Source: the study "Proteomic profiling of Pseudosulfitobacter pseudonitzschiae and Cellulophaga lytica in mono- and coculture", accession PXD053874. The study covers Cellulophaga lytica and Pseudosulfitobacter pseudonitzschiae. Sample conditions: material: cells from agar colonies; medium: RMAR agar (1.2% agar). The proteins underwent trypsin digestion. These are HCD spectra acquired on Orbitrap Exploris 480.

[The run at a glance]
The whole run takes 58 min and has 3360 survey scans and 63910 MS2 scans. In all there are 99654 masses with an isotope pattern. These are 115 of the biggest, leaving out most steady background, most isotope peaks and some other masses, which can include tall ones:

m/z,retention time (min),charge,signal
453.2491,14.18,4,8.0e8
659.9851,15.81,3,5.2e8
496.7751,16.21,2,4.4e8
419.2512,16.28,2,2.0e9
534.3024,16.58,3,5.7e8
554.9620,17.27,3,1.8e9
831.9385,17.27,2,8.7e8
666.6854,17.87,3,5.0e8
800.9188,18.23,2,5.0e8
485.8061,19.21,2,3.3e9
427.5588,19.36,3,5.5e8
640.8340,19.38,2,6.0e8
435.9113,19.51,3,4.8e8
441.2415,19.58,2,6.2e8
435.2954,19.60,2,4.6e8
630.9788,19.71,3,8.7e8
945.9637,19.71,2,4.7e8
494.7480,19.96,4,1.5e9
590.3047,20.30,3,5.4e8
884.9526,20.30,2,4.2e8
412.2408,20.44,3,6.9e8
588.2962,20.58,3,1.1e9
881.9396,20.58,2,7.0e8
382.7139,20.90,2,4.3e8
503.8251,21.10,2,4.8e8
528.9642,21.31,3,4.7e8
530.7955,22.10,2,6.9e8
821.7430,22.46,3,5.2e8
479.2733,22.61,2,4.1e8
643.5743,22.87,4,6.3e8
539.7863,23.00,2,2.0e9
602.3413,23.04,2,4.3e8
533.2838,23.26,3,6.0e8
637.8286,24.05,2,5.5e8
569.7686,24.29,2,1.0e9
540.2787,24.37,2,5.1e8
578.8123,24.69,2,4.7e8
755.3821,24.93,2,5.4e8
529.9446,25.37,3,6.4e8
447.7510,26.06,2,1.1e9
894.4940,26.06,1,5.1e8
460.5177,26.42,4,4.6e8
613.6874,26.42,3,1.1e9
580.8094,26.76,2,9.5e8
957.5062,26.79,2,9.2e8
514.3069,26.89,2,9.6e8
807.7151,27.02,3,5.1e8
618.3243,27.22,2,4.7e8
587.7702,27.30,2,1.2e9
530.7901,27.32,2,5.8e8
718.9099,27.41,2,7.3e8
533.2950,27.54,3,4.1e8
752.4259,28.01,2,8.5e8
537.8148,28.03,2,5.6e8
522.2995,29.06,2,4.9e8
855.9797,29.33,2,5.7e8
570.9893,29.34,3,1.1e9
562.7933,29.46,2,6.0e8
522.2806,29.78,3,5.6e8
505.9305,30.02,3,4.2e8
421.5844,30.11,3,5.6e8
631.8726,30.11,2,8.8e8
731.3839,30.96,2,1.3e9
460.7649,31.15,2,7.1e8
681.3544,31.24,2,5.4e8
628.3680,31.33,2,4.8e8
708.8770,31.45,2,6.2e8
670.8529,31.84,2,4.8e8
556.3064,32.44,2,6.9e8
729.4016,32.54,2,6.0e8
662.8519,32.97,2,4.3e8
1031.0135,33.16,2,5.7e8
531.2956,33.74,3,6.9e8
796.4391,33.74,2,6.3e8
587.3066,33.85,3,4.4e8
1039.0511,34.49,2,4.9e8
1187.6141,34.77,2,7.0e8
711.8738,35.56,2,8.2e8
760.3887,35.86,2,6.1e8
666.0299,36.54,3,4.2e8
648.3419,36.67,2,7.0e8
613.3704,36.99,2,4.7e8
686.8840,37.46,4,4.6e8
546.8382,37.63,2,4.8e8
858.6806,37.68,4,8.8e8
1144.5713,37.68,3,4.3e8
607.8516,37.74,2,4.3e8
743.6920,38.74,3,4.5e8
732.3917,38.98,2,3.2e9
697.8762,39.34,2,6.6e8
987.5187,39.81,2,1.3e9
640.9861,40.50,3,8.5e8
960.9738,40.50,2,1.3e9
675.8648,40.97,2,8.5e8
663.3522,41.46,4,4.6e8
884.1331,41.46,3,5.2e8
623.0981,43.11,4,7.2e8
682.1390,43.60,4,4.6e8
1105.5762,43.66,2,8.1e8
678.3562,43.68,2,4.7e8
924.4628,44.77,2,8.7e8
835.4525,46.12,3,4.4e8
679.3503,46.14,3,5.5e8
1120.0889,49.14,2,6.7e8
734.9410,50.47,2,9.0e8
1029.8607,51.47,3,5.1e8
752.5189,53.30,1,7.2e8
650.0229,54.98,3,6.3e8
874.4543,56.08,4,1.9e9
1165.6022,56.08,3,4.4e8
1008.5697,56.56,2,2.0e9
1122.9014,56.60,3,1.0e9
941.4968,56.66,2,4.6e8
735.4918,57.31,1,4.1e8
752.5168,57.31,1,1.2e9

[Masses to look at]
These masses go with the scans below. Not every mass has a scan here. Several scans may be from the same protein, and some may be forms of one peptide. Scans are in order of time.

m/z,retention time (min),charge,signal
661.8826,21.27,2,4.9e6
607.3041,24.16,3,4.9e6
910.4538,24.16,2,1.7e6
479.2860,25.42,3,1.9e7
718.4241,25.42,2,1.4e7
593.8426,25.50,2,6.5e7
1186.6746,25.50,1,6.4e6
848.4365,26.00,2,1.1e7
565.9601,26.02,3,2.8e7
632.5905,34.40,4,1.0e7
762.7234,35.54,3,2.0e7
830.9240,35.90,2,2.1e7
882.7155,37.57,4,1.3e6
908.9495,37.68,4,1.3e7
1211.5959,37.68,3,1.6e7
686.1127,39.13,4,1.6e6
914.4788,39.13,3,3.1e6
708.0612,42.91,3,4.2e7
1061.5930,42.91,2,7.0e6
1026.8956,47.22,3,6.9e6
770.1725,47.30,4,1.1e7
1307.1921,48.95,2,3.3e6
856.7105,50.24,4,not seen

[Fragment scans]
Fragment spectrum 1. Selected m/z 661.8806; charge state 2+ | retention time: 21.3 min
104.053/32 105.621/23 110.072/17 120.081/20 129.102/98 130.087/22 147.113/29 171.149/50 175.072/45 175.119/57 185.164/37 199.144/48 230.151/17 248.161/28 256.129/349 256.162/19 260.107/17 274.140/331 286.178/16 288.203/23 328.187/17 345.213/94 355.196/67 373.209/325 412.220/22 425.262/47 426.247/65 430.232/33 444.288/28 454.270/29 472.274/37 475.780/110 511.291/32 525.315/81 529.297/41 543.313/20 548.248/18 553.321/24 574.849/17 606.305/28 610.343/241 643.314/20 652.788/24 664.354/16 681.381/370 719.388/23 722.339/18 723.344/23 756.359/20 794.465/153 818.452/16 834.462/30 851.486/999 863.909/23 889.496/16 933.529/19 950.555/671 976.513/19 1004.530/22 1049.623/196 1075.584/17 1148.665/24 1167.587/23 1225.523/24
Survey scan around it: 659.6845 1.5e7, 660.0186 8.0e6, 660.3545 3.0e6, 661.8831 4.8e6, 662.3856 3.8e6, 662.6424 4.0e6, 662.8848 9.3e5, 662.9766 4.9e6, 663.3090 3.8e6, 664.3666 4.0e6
Candidates: {"SSVVVGIAGQHIR": 0.99}
Peak assignments:
- 110.072: imm H
- 171.149: int(VV-28)
- 175.072: b_2
- 175.119: y_1
- 199.144: int(VV)
- 256.129: b_3-18
- 274.140: b_3
- 286.178: int(SVV)
- 288.203: y_2
- 345.213: a_4
- 355.196: b_4-18
- 373.209: b_4
- 425.262: y_3
- 426.247: y_8^2
- 454.270: b_5-18
- 472.274: b_5
- 475.780: y_9^2
- 511.291: b_6-18
- 525.315: y_10^2
- 529.297: b_6
- 553.321: y_4
- 574.849: y_11^2
- 610.343: y_5
- 664.354: y_6-17
- 681.381: y_6
- 794.465: y_7
- 834.462: y_8-17
- 851.486: y_8
- 933.529: y_9-17
- 950.555: y_9
- 1049.623: y_10

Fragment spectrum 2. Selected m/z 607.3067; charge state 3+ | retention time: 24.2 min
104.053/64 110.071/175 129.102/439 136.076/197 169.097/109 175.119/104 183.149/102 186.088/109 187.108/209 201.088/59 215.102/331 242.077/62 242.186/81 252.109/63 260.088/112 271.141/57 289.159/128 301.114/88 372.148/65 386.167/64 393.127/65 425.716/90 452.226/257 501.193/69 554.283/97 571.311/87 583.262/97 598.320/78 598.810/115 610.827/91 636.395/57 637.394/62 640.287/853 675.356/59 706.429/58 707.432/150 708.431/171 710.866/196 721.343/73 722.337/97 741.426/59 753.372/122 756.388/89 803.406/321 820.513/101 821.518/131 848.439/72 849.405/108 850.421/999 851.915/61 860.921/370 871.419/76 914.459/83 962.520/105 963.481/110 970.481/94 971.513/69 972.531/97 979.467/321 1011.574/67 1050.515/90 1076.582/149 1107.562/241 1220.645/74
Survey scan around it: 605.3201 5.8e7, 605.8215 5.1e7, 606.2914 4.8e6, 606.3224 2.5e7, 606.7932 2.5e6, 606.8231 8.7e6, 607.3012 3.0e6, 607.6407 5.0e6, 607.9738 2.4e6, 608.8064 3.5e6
Candidates: {"VDGQAEIKEPIGMYGGR": 0.99}
Peak assignments:
- 104.053: imm M
- 136.076: imm Y
- 175.119: y_1
- 186.088: int(GQ)
- 187.108: a_2
- 201.088: int(AE)
- 215.102: b_2
- 242.186: int(IK)
- 289.159: y_3
- 301.114: int(DGQ)
- 386.167: int(GQAE)
- 425.716: y_8^2
- 452.226: y_4
- 554.283: y_10^2
- 583.262: y_5
- 610.827: y_11^2
- 640.287: y_6
- 710.866: y_13^2
- 753.372: y_7
- 803.406: y_15^2
- 850.421: y_8
- 851.915: y_16-18^2
- 860.921: y_16^2
- 970.481: b_9
- 979.467: y_9
- 1050.515: b_10-17
- 1107.562: y_10
- 1220.645: y_11

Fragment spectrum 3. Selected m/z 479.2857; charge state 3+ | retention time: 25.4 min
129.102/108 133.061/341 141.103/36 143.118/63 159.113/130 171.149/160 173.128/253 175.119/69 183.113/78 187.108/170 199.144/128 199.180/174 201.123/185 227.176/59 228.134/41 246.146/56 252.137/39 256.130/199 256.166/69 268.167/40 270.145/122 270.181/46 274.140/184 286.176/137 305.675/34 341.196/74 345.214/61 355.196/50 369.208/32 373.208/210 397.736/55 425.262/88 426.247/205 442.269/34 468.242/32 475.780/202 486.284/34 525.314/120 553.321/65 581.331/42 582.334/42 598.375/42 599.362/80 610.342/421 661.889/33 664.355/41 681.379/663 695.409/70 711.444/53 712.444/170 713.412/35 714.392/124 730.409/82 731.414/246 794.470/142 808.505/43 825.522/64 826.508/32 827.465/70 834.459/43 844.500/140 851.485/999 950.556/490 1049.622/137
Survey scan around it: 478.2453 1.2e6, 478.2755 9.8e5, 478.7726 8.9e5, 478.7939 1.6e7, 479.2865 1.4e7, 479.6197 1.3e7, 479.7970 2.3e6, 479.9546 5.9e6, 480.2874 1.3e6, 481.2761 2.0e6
Against scan 1, the neutral mass is about 113.09 Da heavier. Shared peaks include scan 1's y_6, y_7, y_8, y_8^2, y_9, y_9^2, y_10 and y_10^2.
Candidates: {"ISSVVVGIAGQHIR": 0.99}
Peak assignments:
- 159.113: int(SV-28)
- 171.149: int(VV-28)
- 173.128: a_2
- 175.119: y_1
- 183.113: b_2-18
- 187.108: int(SV)
- 199.144: int(VV)
- 201.123: b_2
- 256.130: int(SSV-18)
- 256.166: int(VVG)
- 268.167: int(SVV-18)
- 270.145: b_3-18
- 270.181: int(VGI)
- 274.140: int(SSV)
- 286.176: int(SVV)
- 305.675: y_5^2
- 341.196: y_6^2
- 373.208: int(SSVV)
- 397.736: y_7^2
- 425.262: y_3
- 426.247: y_8^2
- 475.780: y_9^2
- 525.314: y_10^2
- 553.321: y_4
- 610.342: y_5
- 664.355: y_6-17
- 681.379: y_6
- 794.470: y_7
- 826.508: b_9
- 834.459: y_8-17
- 851.485: y_8
- 950.556: y_9
- 1049.622: y_10

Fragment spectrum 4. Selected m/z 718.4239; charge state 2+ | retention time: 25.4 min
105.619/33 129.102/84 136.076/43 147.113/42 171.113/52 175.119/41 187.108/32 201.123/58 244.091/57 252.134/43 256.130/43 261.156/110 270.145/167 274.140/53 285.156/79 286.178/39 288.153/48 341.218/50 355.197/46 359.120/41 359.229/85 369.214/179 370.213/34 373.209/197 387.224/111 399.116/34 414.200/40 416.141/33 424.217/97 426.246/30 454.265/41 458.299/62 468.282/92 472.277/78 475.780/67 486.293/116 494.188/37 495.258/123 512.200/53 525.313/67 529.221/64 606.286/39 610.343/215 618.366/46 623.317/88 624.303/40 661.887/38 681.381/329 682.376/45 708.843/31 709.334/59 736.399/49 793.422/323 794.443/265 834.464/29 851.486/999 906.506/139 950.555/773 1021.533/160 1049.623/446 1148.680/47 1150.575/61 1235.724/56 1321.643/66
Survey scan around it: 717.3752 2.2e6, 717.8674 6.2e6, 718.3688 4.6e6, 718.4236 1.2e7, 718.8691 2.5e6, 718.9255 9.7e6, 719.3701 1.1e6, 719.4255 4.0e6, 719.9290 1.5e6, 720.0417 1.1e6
The same neutral mass as scan 3, at another charge and at about the same time. Recurring here: that scan's y_5, y_6, y_8, y_8^2, y_9, y_9^2, y_10 and y_10^2.
Candidates: {"ISSVVVGIAGQHIR": 0.99}
Peak assignments:
- 171.113: int(GI)
- 175.119: y_1
- 187.108: int(SV)
- 201.123: b_2
- 256.130: int(SSV-18)
- 270.145: b_3-18
- 274.140: int(SSV)
- 286.178: int(SVV)
- 288.153: b_3
- 341.218: int(VGIA)
- 359.229: a_4
- 369.214: b_4-18
- 373.209: int(SSVV)
- 387.224: b_4
- 426.246: y_8^2
- 458.299: a_5
- 468.282: b_5-18
- 475.780: y_9^2
- 486.293: b_5
- 525.313: y_10^2
- 610.343: y_5
- 618.366: y_12^2
- 661.887: y_13^2
- 681.381: y_6
- 834.464: y_8-17
- 851.486: y_8
- 950.555: y_9
- 1049.623: y_10
- 1235.724: y_12

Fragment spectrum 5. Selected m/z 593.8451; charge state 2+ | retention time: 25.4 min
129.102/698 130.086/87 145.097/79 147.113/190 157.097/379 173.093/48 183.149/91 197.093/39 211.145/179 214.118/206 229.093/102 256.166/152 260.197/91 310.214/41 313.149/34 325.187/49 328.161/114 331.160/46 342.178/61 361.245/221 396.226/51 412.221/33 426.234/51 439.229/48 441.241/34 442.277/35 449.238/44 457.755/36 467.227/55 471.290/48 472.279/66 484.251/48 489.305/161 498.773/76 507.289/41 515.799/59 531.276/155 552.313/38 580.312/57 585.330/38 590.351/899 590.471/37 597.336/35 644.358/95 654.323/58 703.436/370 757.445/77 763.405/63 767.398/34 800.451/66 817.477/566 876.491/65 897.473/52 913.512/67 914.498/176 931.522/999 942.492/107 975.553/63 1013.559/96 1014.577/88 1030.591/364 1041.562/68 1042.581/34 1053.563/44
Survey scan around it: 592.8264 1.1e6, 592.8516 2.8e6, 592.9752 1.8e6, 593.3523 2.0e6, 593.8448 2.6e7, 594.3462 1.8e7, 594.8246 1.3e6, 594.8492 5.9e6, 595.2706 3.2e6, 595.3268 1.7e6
Candidates: {"GVVNNITQTIK": 0.99}
Peak assignments:
- 129.102: a_2
- 130.086: y_1-17
- 147.113: y_1
- 157.097: b_2
- 214.118: int(VN)
- 229.093: int(NN)
- 256.166: b_3
- 260.197: y_2
- 313.149: int(TQT-18)
- 328.161: int(VNN)
- 331.160: int(TQT)
- 342.178: int(NNI)
- 361.245: y_3
- 457.755: y_8-17^2
- 467.227: b_5-17
- 471.290: y_4-18
- 472.279: y_4-17
- 484.251: b_5
- 489.305: y_4
- 507.289: y_9-17^2
- 515.799: y_9^2
- 580.312: b_6-17
- 585.330: parent-17^2
- 590.351: y_5
- 597.336: b_6
- 703.436: y_6
- 800.451: y_7-17
- 817.477: y_7
- 913.512: y_8-18
- 914.498: y_8-17
- 931.522: y_8
- 1013.559: y_9-17
- 1030.591: y_9

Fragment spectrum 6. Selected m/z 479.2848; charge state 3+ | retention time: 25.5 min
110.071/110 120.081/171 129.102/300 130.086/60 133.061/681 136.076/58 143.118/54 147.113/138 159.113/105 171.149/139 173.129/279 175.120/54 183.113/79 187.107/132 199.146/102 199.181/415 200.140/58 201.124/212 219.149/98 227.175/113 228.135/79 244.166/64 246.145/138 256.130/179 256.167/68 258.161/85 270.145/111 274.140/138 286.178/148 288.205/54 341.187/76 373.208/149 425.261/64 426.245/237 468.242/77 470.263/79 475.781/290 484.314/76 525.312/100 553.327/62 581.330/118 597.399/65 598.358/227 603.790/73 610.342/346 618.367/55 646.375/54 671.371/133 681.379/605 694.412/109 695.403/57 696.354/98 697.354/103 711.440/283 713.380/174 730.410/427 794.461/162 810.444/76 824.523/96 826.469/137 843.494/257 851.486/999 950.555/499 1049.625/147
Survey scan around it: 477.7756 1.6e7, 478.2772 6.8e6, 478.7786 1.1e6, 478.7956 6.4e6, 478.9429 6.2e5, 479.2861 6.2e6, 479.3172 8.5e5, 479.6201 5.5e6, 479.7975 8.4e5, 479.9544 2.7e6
Same neutral mass as scan 4, at another charge and at about the same time. Shared peaks include scan 4's y_6, y_8, y_8^2, y_9, y_9^2, y_10, y_10^2 and y_12^2.
Candidates: {"ISSVVVGIAGQHIR": 0.99}
Peak assignments:
- 110.071: imm H
- 159.113: int(SV-28)
- 171.149: int(VV-28)
- 173.129: a_2
- 175.120: y_1
- 183.113: b_2-18
- 187.107: int(SV)
- 199.146: int(VV)
- 201.124: b_2
- 256.130: int(SSV-18)
- 256.167: int(VVG)
- 270.145: b_3-18
- 274.140: int(SSV)
- 286.178: int(SVV)
- 288.205: y_2
- 373.208: int(SSVV)
- 425.261: y_3
- 426.245: y_8^2
- 475.781: y_9^2
- 525.312: y_10^2
- 553.327: y_4
- 610.342: y_5
- 618.367: y_12^2
- 681.379: y_6
- 794.461: y_7
- 851.486: y_8
- 950.555: y_9
- 1049.625: y_10
Probably mixed in: ILKELNLN, charge 2, m/z 478.79; its peaks: y_1 133.061, b_2 227.175, y_2 246.145, b_4 484.314, b_5 597.399, b_6 711.440, y_6 730.410, b_7 824.523, y_7 843.494

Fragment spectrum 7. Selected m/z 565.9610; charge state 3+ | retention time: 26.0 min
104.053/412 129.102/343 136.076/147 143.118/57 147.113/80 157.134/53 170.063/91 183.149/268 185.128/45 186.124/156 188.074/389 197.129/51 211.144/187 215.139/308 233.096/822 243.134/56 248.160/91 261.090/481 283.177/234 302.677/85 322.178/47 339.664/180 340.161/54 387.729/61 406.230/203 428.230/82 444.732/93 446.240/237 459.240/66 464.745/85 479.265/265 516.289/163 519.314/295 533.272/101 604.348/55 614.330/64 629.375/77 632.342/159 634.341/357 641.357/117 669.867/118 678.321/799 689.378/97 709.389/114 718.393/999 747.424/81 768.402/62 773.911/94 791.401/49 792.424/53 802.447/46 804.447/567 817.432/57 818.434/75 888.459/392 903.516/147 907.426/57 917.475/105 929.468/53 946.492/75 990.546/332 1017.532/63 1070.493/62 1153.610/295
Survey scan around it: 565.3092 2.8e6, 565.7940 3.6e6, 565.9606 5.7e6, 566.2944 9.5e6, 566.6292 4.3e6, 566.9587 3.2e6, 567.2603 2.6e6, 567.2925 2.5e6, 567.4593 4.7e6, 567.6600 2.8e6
Candidates: {"MEPGKYSVGLDIGTTK": 0.99}
Peak assignments:
- 104.053: imm M
- 129.102: y_1-18
- 136.076: imm Y
- 147.113: y_1
- 186.124: int(GK)
- 233.096: a_2
- 248.160: y_2
- 261.090: b_2
- 283.177: int(PGK)
- 406.230: y_4
- 446.240: int(PGKY)
- 479.265: y_14^3
- 519.314: y_5
- 533.272: int(PGKYS)
- 632.342: int(PGKYSV)
- 634.341: y_6
- 641.357: y_12^2
- 669.867: y_13^2
- 709.389: y_14-18^2
- 718.393: y_14^2
- 747.424: y_7
- 773.911: y_15-18^2
- 804.447: y_8
- 903.516: y_9
- 990.546: y_10
- 1153.610: y_11

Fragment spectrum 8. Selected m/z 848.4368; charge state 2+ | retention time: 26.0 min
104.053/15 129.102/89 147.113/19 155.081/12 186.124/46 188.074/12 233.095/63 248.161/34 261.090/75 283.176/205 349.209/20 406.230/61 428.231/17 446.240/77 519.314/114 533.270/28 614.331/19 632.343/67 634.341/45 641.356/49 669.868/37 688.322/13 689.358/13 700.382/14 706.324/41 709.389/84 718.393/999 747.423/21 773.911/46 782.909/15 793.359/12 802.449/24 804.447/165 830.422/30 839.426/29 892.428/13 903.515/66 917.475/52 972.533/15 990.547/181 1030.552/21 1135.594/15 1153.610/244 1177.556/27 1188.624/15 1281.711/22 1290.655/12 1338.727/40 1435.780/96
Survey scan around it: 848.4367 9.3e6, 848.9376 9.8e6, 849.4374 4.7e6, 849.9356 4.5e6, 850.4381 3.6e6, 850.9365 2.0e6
Same neutral mass as scan 7, in a different charge state and at about the same time. Recurring here: that scan's y_7, y_8, y_9, y_10, y_11, y_12^2, y_13^2 and y_14^2.
Candidates: {"MEPGKYSVGLDIGTTK": 0.99}
Peak assignments:
- 104.053: imm M
- 129.102: y_1-18
- 147.113: y_1
- 155.081: int(PG)
- 186.124: int(GK)
- 233.095: a_2
- 248.161: y_2
- 261.090: b_2
- 283.176: int(PGK)
- 349.209: y_3
- 406.230: y_4
- 446.240: int(PGKY)
- 519.314: y_5
- 533.270: int(PGKYS)
- 632.343: int(PGKYSV)
- 634.341: y_6
- 641.356: y_12^2
- 669.868: y_13^2
- 706.324: b_6
- 709.389: y_14-18^2
- 718.393: y_14^2
- 747.423: y_7
- 773.911: y_15-18^2
- 782.909: y_15^2
- 793.359: b_7
- 804.447: y_8
- 839.426: parent-18^2
- 892.428: b_8
- 903.515: y_9
- 972.533: y_10-18
- 990.547: y_10
- 1135.594: y_11-18
- 1153.610: y_11
- 1177.556: b_11
- 1281.711: y_12
- 1338.727: y_13
- 1435.780: y_14

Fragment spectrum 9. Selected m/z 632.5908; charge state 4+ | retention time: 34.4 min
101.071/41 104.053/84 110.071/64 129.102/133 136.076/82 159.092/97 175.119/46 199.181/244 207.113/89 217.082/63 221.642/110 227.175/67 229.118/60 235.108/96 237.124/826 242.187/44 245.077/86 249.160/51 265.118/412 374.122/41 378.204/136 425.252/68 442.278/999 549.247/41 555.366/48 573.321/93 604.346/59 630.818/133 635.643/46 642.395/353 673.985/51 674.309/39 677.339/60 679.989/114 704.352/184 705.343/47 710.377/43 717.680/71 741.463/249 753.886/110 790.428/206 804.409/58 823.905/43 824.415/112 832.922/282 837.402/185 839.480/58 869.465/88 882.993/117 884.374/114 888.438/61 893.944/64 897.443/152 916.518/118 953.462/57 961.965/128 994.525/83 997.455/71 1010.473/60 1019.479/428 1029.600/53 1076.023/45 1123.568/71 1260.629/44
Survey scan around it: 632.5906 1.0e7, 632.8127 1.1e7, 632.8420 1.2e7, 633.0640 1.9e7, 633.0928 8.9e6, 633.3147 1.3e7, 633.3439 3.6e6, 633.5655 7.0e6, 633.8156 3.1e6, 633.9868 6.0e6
Candidates: {"IKFGSAWPGENKDNEIVSIPGLR": 0.90}
Peak assignments:
- 159.092: imm W
- 175.119: y_1
- 221.642: y_4^2
- 242.187: b_2
- 425.252: y_4-17
- 442.278: y_4
- 555.366: y_5
- 604.346: b_6
- 642.395: y_6
- 741.463: y_7
- 790.428: b_7
- 837.402: b_15^2
- 869.465: y_16^2
- 893.944: b_16^2

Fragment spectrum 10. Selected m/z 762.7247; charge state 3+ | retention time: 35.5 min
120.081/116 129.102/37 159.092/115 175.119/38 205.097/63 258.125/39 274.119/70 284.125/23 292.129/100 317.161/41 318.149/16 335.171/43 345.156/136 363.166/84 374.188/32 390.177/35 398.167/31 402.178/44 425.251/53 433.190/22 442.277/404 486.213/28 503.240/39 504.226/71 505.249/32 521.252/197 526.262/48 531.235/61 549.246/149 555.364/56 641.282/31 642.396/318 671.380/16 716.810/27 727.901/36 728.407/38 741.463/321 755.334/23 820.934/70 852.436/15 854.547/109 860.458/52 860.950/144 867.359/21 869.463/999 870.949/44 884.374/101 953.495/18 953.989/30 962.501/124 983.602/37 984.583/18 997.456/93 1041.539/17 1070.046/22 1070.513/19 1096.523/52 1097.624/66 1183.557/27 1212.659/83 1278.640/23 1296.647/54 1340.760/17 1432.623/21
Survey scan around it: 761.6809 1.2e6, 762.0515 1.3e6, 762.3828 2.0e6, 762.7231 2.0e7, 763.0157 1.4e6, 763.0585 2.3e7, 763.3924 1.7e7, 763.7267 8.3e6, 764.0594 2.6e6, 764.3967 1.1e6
Compared with scan 9, the neutral mass is about 241.18 Da lighter. Shared peaks include scan 9's y_1, y_4, y_5, y_6, y_7 and y_16^2. Shifted by that mass, divided by the ion's charge: scan 9's b_6 to 363.166 (b_4 here), b_7 to 549.246 (b_5 here), b_15^2 to 716.810 (b_13^2 here).
Candidates: {"FGSAWPGENKDNEIVSIPGLR": 0.99}
Peak assignments:
- 120.081: imm F
- 159.092: imm W
- 175.119: y_1
- 205.097: b_2
- 258.125: int(AW)
- 274.119: b_3-18
- 284.125: int(PGE)
- 292.129: b_3
- 335.171: a_4
- 345.156: b_4-18
- 363.166: b_4
- 398.167: int(PGEN)
- 402.178: int(GSAW)
- 425.251: y_4-17
- 442.277: y_4
- 521.252: a_5
- 526.262: int(PGENK)
- 531.235: b_5-18
- 549.246: b_5
- 555.364: y_5
- 642.396: y_6
- 716.810: b_13^2
- 727.901: y_13^2
- 728.407: y_13^2 13C
- 741.463: y_7
- 820.934: y_15^2
- 854.547: y_8
- 860.458: y_16-18^2
- 860.950: y_16-17^2
- 869.463: y_16^2
- 953.495: y_17-18^2
- 953.989: y_17-17^2
- 962.501: y_17^2
- 1041.539: y_19^2
- 1070.046: y_20^2
- 1097.624: y_10
- 1212.659: y_11
- 1340.760: y_12
- 1432.623: b_13

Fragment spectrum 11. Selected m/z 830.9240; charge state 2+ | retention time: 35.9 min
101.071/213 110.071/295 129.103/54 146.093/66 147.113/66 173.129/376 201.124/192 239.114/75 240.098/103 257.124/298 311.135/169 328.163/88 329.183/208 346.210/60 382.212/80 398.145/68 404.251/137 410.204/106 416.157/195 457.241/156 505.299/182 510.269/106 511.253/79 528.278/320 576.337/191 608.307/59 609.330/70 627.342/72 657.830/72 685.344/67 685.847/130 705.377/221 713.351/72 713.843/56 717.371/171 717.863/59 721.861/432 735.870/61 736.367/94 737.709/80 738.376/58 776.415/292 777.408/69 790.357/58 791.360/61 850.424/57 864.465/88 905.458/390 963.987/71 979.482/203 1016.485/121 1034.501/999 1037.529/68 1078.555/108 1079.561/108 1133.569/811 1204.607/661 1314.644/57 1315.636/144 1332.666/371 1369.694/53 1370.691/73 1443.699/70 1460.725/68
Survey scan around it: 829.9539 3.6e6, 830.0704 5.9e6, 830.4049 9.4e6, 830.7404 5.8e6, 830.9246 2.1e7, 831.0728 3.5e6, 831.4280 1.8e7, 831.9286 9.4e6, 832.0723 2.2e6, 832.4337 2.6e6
Candidates: {"SIQQAVEEAEATSGLK": 0.99}
Peak assignments:
- 101.071: imm Q
- 129.103: y_1-18
- 147.113: y_1
- 173.129: a_2
- 201.124: b_2
- 257.124: int(QQ)
- 328.163: int(QQA)
- 329.183: b_3
- 404.251: y_4
- 457.241: b_4
- 505.299: y_5
- 510.269: b_5-18
- 511.253: b_5-17
- 528.278: b_5
- 576.337: y_6
- 609.330: b_6-18
- 627.342: b_6
- 657.830: y_13-18^2
- 705.377: y_7
- 721.861: y_14-18^2
- 738.376: b_7-18
- 776.415: y_8
- 905.458: y_9
- 1016.485: y_10-18
- 1034.501: y_10
- 1133.569: y_11
- 1204.607: y_12
- 1314.644: y_13-18
- 1315.636: y_13-17
- 1332.666: y_13
- 1443.699: y_14-17
- 1460.725: y_14
Probably mixed in: DYHFNIIDTPGHVDFTVEVNR, charge 3, m/z 830.07; its peaks: b_3 416.157, b_6 790.357, y_8 979.482, y_9 1078.555, y_12 1369.694

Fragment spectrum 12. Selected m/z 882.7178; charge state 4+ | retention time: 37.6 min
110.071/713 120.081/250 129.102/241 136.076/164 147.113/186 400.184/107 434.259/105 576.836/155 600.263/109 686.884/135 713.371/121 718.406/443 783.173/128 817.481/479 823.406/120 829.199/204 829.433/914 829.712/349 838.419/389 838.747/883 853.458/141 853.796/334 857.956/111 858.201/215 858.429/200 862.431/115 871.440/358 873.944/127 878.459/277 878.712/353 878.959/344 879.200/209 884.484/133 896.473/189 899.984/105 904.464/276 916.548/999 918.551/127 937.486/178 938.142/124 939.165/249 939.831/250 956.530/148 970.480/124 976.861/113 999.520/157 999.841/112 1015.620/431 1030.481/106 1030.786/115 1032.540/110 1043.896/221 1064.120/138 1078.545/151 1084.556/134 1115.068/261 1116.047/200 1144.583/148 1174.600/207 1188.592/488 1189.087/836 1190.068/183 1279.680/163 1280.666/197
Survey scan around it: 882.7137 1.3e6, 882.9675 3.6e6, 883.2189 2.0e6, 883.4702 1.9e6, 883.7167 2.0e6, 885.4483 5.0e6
Candidates: {"VDGQAEIKEPIGMYGGRLEANFHVVVGQVSSIK": 0.90}
Peak assignments:
- 110.071: imm H
- 120.081: imm F
- 129.102: y_1-18
- 136.076: imm Y
- 147.113: y_1
- 400.184: b_4
- 434.259: y_4
- 576.836: y_11^2
- 600.263: b_6
- 718.406: y_7
- 817.481: y_8
- 823.406: b_16^2
- 838.419: b_23^3
- 838.747: b_23^3 13C
- 853.458: y_24^3
- 853.796: y_24^3 13C
- 871.440: b_24^3
- 878.459: parent-17^4
- 878.712: parent-17^4 13C
- 878.959: parent-17^4 13C2
- 896.473: y_25^3
- 904.464: b_25^3
- 916.548: y_9
- 937.486: b_26^3
- 939.165: y_26^3
- 970.480: b_9
- 976.861: y_27^3
- 1015.620: y_10
- 1115.068: b_21^2
- 1174.600: y_22^2
- 1188.592: b_22^2
- 1189.087: b_22^2 13C
- 1279.680: y_24^2

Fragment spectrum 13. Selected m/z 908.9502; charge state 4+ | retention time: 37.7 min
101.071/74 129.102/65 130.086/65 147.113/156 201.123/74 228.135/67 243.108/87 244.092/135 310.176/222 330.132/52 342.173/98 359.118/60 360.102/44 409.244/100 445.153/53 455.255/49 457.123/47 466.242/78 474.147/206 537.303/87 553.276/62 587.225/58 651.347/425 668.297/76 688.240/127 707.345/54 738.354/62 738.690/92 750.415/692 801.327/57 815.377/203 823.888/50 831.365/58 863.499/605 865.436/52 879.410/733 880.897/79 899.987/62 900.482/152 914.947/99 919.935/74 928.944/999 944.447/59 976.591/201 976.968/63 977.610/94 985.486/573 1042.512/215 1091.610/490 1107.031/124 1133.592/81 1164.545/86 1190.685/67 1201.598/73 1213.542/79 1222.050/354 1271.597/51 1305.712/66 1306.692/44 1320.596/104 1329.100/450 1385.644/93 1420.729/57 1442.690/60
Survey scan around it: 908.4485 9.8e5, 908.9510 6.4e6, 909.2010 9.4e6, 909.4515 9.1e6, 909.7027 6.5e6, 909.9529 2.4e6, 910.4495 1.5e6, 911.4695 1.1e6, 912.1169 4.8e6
Candidates: {"SLQHSDYITRPDSEQVINEDDVDILVNQVYK": 0.99}
Peak assignments:
- 101.071: imm Q
- 129.102: y_1-18
- 130.086: y_1-17
- 147.113: y_1
- 201.123: b_2
- 228.135: int(QV)
- 243.108: int(NQ)
- 244.092: int(NE)
- 310.176: y_2
- 330.132: int(DDV)
- 359.118: int(NED)
- 360.102: int(EDD)
- 409.244: y_3
- 445.153: int(DDVD)
- 466.242: b_4
- 474.147: int(NEDD)
- 537.303: y_4
- 553.276: b_5
- 651.347: y_5
- 668.297: b_6
- 707.345: b_12^2
- 738.354: b_19^3
- 738.690: b_19^3 13C
- 750.415: y_6
- 815.377: b_14^2
- 823.888: y_14-17^2
- 831.365: b_7
- 863.499: y_7
- 879.410: b_15^2
- 919.935: b_16-18^2
- 928.944: b_16^2
- 944.447: b_8
- 976.591: y_8
- 976.968: b_17-17^2
- 985.486: b_17^2
- 1042.512: b_18^2
- 1091.610: y_9
- 1107.031: b_19^2
- 1164.545: b_20^2
- 1190.685: y_10
- 1201.598: b_10
- 1213.542: b_21-17^2
- 1222.050: b_21^2
- 1271.597: b_22^2
- 1305.712: y_11
- 1320.596: b_23-17^2
- 1329.100: b_23^2
- 1385.644: b_24^2
- 1420.729: y_12

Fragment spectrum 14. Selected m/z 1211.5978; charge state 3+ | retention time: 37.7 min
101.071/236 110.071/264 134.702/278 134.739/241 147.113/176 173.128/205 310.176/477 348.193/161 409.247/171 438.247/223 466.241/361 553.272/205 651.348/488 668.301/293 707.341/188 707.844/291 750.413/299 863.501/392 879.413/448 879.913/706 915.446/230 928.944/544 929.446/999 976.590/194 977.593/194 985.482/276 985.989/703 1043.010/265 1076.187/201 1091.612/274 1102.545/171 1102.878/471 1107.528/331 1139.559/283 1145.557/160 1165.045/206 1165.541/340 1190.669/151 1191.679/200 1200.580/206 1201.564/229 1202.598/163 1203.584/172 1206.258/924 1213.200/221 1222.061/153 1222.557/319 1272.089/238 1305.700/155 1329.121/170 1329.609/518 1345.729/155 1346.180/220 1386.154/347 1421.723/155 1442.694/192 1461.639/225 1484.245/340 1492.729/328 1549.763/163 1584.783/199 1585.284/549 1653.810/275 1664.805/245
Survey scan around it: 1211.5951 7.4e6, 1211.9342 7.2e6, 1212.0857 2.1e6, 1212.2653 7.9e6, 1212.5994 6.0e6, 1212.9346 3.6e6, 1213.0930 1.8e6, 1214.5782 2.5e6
Same neutral mass as scan 13, in a different charge state and at about the same time. Recurring here: scan 13's y_3, y_5, y_6, y_7, y_8, y_9, y_10 and y_11.
Candidates: {"SLQHSDYITRPDSEQVINEDDVDILVNQVYK": 0.99}
Peak assignments:
- 101.071: imm Q
- 110.071: imm H
- 147.113: y_1
- 173.128: a_2
- 310.176: y_2
- 409.247: y_3
- 438.247: a_4
- 466.241: b_4
- 553.272: b_5
- 651.348: y_5
- 668.301: b_6
- 707.341: b_12^2
- 707.844: b_12^2 13C
- 750.413: y_6
- 863.501: y_7
- 879.413: b_15^2
- 879.913: b_15^2 13C
- 928.944: b_16^2
- 929.446: b_16^2 13C
- 976.590: y_8
- 977.593: y_8 13C
- 985.482: b_17^2
- 1091.612: y_9
- 1190.669: y_10
- 1191.679: y_10 13C
- 1222.061: b_21^2
- 1222.557: b_21^2 13C
- 1305.700: y_11
- 1329.121: b_23^2
- 1549.763: y_13
- 1653.810: b_29-17^2

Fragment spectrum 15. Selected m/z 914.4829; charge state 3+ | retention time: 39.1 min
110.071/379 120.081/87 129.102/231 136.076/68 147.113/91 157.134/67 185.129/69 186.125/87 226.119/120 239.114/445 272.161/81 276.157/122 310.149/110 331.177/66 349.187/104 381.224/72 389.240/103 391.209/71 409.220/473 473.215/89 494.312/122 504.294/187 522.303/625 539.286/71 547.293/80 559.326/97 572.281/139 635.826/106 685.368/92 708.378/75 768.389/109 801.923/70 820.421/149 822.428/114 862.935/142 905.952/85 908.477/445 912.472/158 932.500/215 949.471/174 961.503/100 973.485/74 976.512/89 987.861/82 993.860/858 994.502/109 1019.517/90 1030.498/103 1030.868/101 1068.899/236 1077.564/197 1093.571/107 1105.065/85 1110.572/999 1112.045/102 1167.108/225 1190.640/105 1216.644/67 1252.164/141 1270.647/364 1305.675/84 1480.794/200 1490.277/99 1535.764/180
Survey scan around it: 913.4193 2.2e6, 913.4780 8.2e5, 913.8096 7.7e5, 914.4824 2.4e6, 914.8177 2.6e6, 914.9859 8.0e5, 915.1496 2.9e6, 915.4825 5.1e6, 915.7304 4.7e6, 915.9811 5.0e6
Candidates: {"HTAVIPFGGNVITEDIKEGC[+71.0371]SIIEK": 0.90}
Peak assignments:
- 110.071: imm H
- 120.081: imm F
- 129.102: y_1-18
- 147.113: y_1
- 239.114: b_2
- 272.161: int(TAV)
- 276.157: y_2
- 310.149: b_3
- 381.224: a_4
- 389.240: y_3
- 391.209: b_4-18
- 409.220: b_4
- 473.215: int(PFGGN)
- 494.312: a_5
- 504.294: b_5-18
- 522.303: b_5
- 539.286: y_9^2
- 547.293: b_11^2
- 572.281: int(PFGGNV)
- 768.389: y_13^2
- 820.421: y_7
- 908.477: parent-18^3
- 949.471: y_8
- 961.503: b_18^2
- 976.512: b_10-18
- 994.502: b_10
- 1077.564: y_9
- 1093.571: b_11
- 1110.572: y_20^2
- 1112.045: b_21-17^2
- 1167.108: y_21^2
- 1190.640: y_10
- 1216.644: y_22^2
- 1252.164: y_23^2
- 1305.675: y_11
- 1535.764: y_13

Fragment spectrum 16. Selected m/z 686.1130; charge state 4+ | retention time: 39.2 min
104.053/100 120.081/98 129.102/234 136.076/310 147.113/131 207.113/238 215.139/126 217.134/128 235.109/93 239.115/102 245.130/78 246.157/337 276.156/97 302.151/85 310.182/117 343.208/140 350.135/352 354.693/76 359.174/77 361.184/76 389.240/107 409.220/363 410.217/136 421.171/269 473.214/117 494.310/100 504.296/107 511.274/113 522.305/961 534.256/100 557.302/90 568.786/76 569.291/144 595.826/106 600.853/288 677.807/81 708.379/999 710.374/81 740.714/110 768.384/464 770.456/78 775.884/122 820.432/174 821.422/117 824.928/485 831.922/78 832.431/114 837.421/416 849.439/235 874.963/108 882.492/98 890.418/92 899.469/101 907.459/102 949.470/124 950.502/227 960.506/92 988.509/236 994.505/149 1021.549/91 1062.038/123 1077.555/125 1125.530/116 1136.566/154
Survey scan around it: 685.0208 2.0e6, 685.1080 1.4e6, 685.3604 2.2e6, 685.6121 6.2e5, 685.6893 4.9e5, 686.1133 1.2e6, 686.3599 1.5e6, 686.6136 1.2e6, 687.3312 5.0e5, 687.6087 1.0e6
The same neutral mass as scan 15, in a different charge state and at about the same time. Shared peaks include that scan's b_10, y_1, y_2, y_3, y_7, y_8, y_9 and y_13^2.
Candidates: {"HTAVIPFGGNVITEDIKEGC[+71.0371]SIIEK": 0.90}
Peak assignments:
- 120.081: imm F
- 129.102: y_1-18
- 147.113: y_1
- 239.115: b_2
- 276.156: y_2
- 302.151: int(PFG)
- 310.182: b_6^2
- 359.174: int(PFGG)
- 389.240: y_3
- 409.220: b_4
- 473.214: int(PFGGN)
- 494.310: a_5
- 504.296: b_5-18
- 522.305: b_5
- 595.826: y_10^2
- 710.374: b_14-17^2
- 740.714: y_20^3
- 768.384: y_13^2
- 820.432: y_7
- 824.928: y_14^2
- 949.470: y_8
- 988.509: y_18^2
- 994.505: b_10
- 1062.038: y_19^2
- 1077.555: y_9

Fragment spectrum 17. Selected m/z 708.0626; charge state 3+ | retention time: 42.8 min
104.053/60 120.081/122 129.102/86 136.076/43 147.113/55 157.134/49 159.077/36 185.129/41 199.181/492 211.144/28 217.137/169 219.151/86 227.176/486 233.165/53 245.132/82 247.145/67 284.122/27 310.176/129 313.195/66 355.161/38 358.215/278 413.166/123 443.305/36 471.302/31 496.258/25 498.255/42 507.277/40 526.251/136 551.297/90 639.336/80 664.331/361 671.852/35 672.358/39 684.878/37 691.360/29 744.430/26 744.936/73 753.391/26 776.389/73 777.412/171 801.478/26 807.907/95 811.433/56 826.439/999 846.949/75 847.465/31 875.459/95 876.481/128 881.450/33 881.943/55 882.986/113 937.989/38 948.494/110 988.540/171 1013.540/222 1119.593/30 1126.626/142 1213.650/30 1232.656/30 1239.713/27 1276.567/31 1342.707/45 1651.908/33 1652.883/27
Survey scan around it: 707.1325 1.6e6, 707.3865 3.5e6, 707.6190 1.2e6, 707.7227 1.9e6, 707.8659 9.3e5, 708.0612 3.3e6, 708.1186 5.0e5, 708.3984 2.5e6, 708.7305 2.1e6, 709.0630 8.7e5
Candidates: {"LIMLPGEEIIHVLPQEYK": 0.99}
Peak assignments:
- 104.053: imm M
- 129.102: y_1-18
- 136.076: imm Y
- 147.113: y_1
- 199.181: a_2
- 211.144: int(LP)
- 217.137: int(IM-28)
- 227.176: b_2
- 245.132: int(IM)
- 284.122: int(PGE)
- 310.176: y_2
- 355.161: int(PQE)
- 358.215: b_3
- 413.166: int(PGEE)
- 443.305: a_4
- 471.302: b_4
- 507.277: y_8^2
- 526.251: int(PGEEI)
- 639.336: int(PGEEII)
- 664.331: y_5
- 684.878: y_11^2
- 777.412: y_6
- 826.439: y_14^2
- 876.481: y_7
- 882.986: y_15^2
- 948.494: y_16^2
- 988.540: b_17^2
- 1013.540: y_8
- 1126.626: y_9
- 1239.713: y_10

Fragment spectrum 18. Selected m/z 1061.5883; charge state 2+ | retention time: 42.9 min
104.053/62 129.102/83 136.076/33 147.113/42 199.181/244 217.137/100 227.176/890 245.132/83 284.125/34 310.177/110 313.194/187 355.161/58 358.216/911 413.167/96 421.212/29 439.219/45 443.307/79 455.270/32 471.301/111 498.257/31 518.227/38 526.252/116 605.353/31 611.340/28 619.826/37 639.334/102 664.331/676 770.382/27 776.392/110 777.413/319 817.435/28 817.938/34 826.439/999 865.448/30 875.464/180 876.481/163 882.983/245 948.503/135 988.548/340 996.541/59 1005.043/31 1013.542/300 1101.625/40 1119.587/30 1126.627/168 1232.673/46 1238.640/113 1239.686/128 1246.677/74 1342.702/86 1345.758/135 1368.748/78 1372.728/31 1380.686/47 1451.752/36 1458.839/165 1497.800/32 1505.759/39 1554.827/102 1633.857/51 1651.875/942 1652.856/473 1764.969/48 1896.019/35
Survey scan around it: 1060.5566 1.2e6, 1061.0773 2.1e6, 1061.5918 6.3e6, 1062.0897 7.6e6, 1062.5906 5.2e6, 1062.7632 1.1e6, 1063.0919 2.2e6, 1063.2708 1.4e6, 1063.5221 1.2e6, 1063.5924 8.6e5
The same neutral mass as scan 17, at another charge and at about the same time. Shared peaks include that scan's y_5, y_6, y_7, y_8, y_9, y_14^2, y_15^2 and y_16^2.
Candidates: {"LIMLPGEEIIHVLPQEYK": 0.99}
Peak assignments:
- 104.053: imm M
- 129.102: y_1-18
- 136.076: imm Y
- 147.113: y_1
- 199.181: a_2
- 217.137: int(IM-28)
- 227.176: b_2
- 245.132: int(IM)
- 284.125: int(PGE)
- 310.177: y_2
- 355.161: int(PQE)
- 358.216: b_3
- 413.167: int(PGEE)
- 421.212: y_3-18
- 439.219: y_3
- 443.307: a_4
- 455.270: int(IMLP)
- 471.301: b_4
- 518.227: int(PQEY)
- 526.252: int(PGEEI)
- 639.334: int(PGEEII)
- 664.331: y_5
- 777.413: y_6
- 817.435: y_14-18^2
- 817.938: y_14-18^2 13C
- 826.439: y_14^2
- 865.448: b_8-18
- 876.481: y_7
- 882.983: y_15^2
- 948.503: y_16^2
- 996.541: b_9
- 1005.043: y_17^2
- 1013.542: y_8
- 1126.627: y_9
- 1246.677: b_11
- 1345.758: b_12
- 1368.748: y_11
- 1458.839: b_13
- 1497.800: y_12
- 1554.827: y_13
- 1633.857: y_14-18
- 1651.875: y_14
- 1764.969: y_15

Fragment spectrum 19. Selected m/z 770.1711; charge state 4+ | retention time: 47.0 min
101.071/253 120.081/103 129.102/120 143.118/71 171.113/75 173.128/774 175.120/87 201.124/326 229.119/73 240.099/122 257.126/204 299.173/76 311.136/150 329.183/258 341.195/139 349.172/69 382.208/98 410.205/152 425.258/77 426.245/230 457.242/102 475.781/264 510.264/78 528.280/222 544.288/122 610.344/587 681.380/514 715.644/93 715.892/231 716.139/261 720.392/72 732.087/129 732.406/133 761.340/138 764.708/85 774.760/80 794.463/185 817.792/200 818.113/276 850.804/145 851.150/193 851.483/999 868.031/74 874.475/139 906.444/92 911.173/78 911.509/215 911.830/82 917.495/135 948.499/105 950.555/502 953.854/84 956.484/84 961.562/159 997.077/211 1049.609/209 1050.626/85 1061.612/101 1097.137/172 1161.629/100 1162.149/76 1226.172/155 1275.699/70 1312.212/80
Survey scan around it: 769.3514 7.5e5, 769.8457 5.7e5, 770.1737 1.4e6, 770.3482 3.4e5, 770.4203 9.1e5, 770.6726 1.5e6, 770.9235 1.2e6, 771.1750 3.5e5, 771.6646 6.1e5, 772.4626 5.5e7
Compared with scan 11, this peptide measures about 1416.82 Da heavier. Recurring here: that scan's b_2, b_3, b_4 and b_5.
Candidates: {"SIQQAVEEAEATSGLKISSVVVGIAGQHIR": 0.99}
Peak assignments:
- 101.071: imm Q
- 143.118: int(AV-28)
- 171.113: int(AV)
- 173.128: a_2
- 175.120: y_1
- 201.124: b_2
- 229.119: int(VE)
- 257.126: int(QQ)
- 299.173: int(QAV)
- 329.183: b_3
- 341.195: y_6^2
- 425.258: y_3
- 426.245: y_8^2
- 457.242: b_4
- 475.781: y_9^2
- 510.264: b_5-18
- 528.280: b_5
- 610.344: y_5
- 681.380: y_6
- 774.760: y_23^3
- 794.463: y_7
- 817.792: y_24^3
- 850.804: y_25^3
- 851.483: y_8
- 874.475: y_26^3
- 950.555: y_9
- 956.484: b_9
- 961.562: y_19^2
- 997.077: y_20^2
- 1049.609: y_10
- 1061.612: y_21^2
- 1097.137: y_22^2
- 1161.629: y_23^2
- 1226.172: y_24^2
- 1275.699: y_25^2

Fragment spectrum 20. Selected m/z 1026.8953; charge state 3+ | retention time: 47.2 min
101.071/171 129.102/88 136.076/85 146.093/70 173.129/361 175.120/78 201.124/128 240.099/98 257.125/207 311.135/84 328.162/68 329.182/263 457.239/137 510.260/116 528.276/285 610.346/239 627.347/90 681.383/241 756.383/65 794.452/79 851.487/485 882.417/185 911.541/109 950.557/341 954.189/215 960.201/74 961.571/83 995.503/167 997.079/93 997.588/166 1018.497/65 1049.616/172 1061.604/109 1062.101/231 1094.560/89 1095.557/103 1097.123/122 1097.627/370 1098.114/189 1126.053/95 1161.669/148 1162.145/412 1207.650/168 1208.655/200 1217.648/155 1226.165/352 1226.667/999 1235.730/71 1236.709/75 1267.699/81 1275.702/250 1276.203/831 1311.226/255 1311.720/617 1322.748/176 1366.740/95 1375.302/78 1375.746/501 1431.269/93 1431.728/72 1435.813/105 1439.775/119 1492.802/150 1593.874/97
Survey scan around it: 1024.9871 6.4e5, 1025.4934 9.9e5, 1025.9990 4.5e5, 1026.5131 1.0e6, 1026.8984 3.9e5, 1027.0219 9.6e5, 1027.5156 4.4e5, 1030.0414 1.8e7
Candidates: {"SIQQAVEEAEATSGLKISSVVVGIAGQHIR as its M+1 isotope": 0.99}
Peak assignments:
- 101.071: imm Q
- 173.129: a_2
- 175.120: y_1
- 201.124: b_2
- 257.125: int(AGQ)
- 328.162: int(QQA)
- 329.182: b_3
- 457.239: b_4
- 510.260: b_5-18
- 528.276: b_5
- 610.346: y_5
- 627.347: b_6
- 681.383: y_6
- 756.383: b_7
- 794.452: y_7
- 851.487: y_8
- 950.557: y_9
- 961.571: y_19^2
- 997.079: y_20^2
- 997.588: y_20^2 13C
- 1049.616: y_10
- 1061.604: y_21^2
- 1062.101: y_21^2 13C
- 1097.123: y_22^2
- 1097.627: y_22^2 13C
- 1217.648: y_24-17^2
- 1226.165: y_24^2
- 1226.667: y_24^2 13C
- 1235.730: y_12
- 1275.702: y_25^2
- 1276.203: y_25^2 13C
- 1311.226: y_26^2
- 1311.720: y_26^2 13C
- 1322.748: y_13
- 1366.740: y_27-17^2
- 1435.813: y_14

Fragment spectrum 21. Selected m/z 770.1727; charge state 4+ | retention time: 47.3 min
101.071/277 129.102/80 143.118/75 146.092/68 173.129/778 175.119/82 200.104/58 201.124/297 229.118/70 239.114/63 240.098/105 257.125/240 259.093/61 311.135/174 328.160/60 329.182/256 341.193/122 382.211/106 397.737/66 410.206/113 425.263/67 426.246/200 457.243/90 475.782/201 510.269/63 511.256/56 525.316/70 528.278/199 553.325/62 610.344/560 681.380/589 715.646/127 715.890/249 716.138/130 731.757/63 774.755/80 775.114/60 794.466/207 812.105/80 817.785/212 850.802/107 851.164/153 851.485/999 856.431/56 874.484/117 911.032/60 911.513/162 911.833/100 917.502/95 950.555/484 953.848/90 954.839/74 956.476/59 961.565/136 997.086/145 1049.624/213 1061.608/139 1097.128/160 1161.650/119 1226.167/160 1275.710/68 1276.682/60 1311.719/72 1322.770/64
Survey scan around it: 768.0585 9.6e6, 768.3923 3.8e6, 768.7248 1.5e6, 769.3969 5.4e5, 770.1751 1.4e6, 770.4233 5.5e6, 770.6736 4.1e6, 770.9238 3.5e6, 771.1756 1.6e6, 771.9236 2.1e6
Same precursor as scan 19 and at about the same time. The peaks in common include that scan's y_21^2, y_22^2, y_23^2, y_24^2, y_24^3, y_25^2, y_25^3 and y_26^3.
Candidates: {"SIQQAVEEAEATSGLKISSVVVGIAGQHIR": 0.99}
Peak assignments:
- 101.071: imm Q
- 173.129: a_2
- 175.119: y_1
- 200.104: int(QA)
- 201.124: b_2
- 229.118: int(VE)
- 257.125: int(QQ)
- 259.093: int(EE)
- 328.160: int(QQA)
- 329.182: b_3
- 341.193: y_6^2
- 397.737: y_7^2
- 425.263: y_3
- 426.246: y_8^2
- 457.243: b_4
- 475.782: y_9^2
- 510.269: b_5-18
- 511.256: b_5-17
- 525.316: y_10^2
- 528.278: b_5
- 553.325: y_4
- 610.344: y_5
- 681.380: y_6
- 731.757: y_22^3
- 794.466: y_7
- 817.785: y_24^3
- 850.802: y_25^3
- 851.485: y_8
- 874.484: y_26^3
- 911.032: y_18^2
- 950.555: y_9
- 956.476: b_9
- 961.565: y_19^2
- 997.086: y_20^2
- 1049.624: y_10
- 1061.608: y_21^2
- 1097.128: y_22^2
- 1161.650: y_23^2
- 1226.167: y_24^2
- 1275.710: y_25^2
- 1322.770: y_13

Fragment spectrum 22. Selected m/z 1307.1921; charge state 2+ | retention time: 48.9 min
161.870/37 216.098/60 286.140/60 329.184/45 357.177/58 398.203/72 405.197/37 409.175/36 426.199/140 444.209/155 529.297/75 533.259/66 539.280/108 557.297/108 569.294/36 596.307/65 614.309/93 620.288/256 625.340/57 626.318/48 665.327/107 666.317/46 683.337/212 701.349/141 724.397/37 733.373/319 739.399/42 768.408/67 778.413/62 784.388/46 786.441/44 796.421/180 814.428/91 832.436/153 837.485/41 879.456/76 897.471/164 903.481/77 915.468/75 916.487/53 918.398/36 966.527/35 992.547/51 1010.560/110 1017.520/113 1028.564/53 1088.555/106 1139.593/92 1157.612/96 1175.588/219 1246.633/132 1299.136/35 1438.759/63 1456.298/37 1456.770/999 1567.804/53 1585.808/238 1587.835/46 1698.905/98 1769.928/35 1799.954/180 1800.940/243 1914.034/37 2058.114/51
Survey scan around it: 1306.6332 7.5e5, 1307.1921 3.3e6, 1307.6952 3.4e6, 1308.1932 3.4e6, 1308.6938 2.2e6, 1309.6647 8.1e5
Candidates: {"SAGLDLGSITLEPLASANAVLSQEEK": 0.99}
Peak assignments:
- 216.098: b_3
- 286.140: int(GLD)
- 329.184: b_4
- 357.177: int(AGLD)
- 405.197: y_3
- 426.199: b_5-18
- 444.209: b_5
- 529.297: a_6
- 533.259: y_4
- 539.280: b_6-18
- 557.297: b_6
- 596.307: b_7-18
- 614.309: b_7
- 620.288: y_5
- 683.337: b_8-18
- 701.349: b_8
- 733.373: y_6
- 784.388: y_15-18^2
- 786.441: a_9
- 796.421: b_9-18
- 814.428: b_9
- 832.436: y_7
- 897.471: b_10-18
- 903.481: y_8
- 915.468: b_10
- 1010.560: b_11-18
- 1017.520: y_9
- 1028.564: b_11
- 1088.555: y_10
- 1139.593: b_12-18
- 1157.612: b_12
- 1175.588: y_11
- 1246.633: y_12
- 1438.759: b_15
- 1456.770: y_14
- 1567.804: y_15-18
- 1585.808: y_15
- 1698.905: y_16
- 1799.954: y_17

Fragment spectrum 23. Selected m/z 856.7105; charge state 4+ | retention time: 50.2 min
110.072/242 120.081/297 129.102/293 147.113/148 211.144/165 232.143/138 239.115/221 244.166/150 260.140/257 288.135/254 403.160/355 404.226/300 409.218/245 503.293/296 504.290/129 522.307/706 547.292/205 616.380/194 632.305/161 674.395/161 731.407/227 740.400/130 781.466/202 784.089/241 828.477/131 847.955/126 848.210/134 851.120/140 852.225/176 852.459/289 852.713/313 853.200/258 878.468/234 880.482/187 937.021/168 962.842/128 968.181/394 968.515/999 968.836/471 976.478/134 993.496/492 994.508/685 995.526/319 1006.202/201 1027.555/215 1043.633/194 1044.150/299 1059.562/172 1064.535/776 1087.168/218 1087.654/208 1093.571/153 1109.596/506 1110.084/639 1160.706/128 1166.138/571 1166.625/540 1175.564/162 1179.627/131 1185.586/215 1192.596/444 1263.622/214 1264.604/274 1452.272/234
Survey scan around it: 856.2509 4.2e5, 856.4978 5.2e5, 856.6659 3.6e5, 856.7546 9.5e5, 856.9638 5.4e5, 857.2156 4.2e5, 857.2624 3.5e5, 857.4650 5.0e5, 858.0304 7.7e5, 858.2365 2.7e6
Relative to scan 15, the neutral mass is about 682.39 Da heavier. The peaks in common include scan 15's b_2, b_4, b_5, b_10, b_11, b_11^2 and y_1. Shifted by that mass, divided by the ion's charge: scan 15's y_13^2 to 1109.596 (y_19^2 here).
Candidates: {"HTAVIPFGGNVITEDIKEGC[+71.0371]SIIEKQAELLK": 0.90}
Peak assignments:
- 110.072: imm H
- 120.081: imm F
- 129.102: y_1-18
- 147.113: y_1
- 239.115: b_2
- 409.218: b_4
- 504.290: b_5-18
- 522.307: b_5
- 547.292: b_11^2
- 852.459: parent-17^4
- 852.713: parent-17^4 13C
- 880.482: b_9
- 937.021: y_16^2
- 968.181: y_26^3
- 968.515: y_26^3 13C
- 994.508: b_10
- 1093.571: b_11
- 1109.596: y_19^2
- 1166.138: y_20^2
Probably mixed in: TWDIFSKNEAALQADFDLVTAGR, charge 3, m/z 856.77; its peaks: y_2 232.143, b_2 288.135, b_3 403.160, y_4 404.226, y_5 503.293, y_6 616.380, y_7 731.407, y_8 878.468, y_9 993.496, y_10 1064.535, y_11 1192.596

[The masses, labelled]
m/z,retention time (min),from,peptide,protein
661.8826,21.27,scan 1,SSVVVGIAGQHIR,ftsA
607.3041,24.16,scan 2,VDGQAEIKEPIGMYGGR,ftsA
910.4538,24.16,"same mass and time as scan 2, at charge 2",VDGQAEIKEPIGMYGGR,ftsA
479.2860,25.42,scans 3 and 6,ISSVVVGIAGQHIR,ftsA
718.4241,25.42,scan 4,ISSVVVGIAGQHIR,ftsA
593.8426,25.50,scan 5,GVVNNITQTIK,ftsA
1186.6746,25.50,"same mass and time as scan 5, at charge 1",GVVNNITQTIK,ftsA
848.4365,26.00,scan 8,MEPGKYSVGLDIGTTK,ftsA
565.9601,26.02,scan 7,MEPGKYSVGLDIGTTK,ftsA
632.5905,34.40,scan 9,IKFGSAWPGENKDNEIVSIPGLR,ftsA
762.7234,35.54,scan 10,FGSAWPGENKDNEIVSIPGLR,ftsA
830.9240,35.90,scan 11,SIQQAVEEAEATSGLK,ftsA
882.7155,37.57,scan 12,VDGQAEIKEPIGMYGGRLEANFHVVVGQVSSIK,ftsA
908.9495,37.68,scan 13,SLQHSDYITRPDSEQVINEDDVDILVNQVYK,ftsA
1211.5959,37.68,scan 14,SLQHSDYITRPDSEQVINEDDVDILVNQVYK,ftsA
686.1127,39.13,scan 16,HTAVIPFGGNVITEDIKEGC[+71.0371]SIIEK,ftsA
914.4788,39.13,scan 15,HTAVIPFGGNVITEDIKEGC[+71.0371]SIIEK,ftsA
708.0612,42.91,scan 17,LIMLPGEEIIHVLPQEYK,ftsA
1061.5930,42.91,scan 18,LIMLPGEEIIHVLPQEYK,ftsA
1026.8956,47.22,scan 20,SIQQAVEEAEATSGLKISSVVVGIAGQHIR as its M+1 isotope,ftsA
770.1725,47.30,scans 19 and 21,SIQQAVEEAEATSGLKISSVVVGIAGQHIR,ftsA
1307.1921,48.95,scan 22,SAGLDLGSITLEPLASANAVLSQEEK,ftsA
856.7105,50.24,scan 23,HTAVIPFGGNVITEDIKEGC[+71.0371]SIIEKQAELLK,ftsA

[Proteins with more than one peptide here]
- Scans 1, 2, 3, 4, 5, 6, 7, 8, 9, 10, 11, 12, 13, 14, 15, 16, 17, 18, 19, 20, 21, 22 and 23: 15 peptides of Cell division protein FtsA (ftsA, F0RDT6). These scans cover residues 1-16, 46-168, 176-201 and 227-280 of its 452 residues.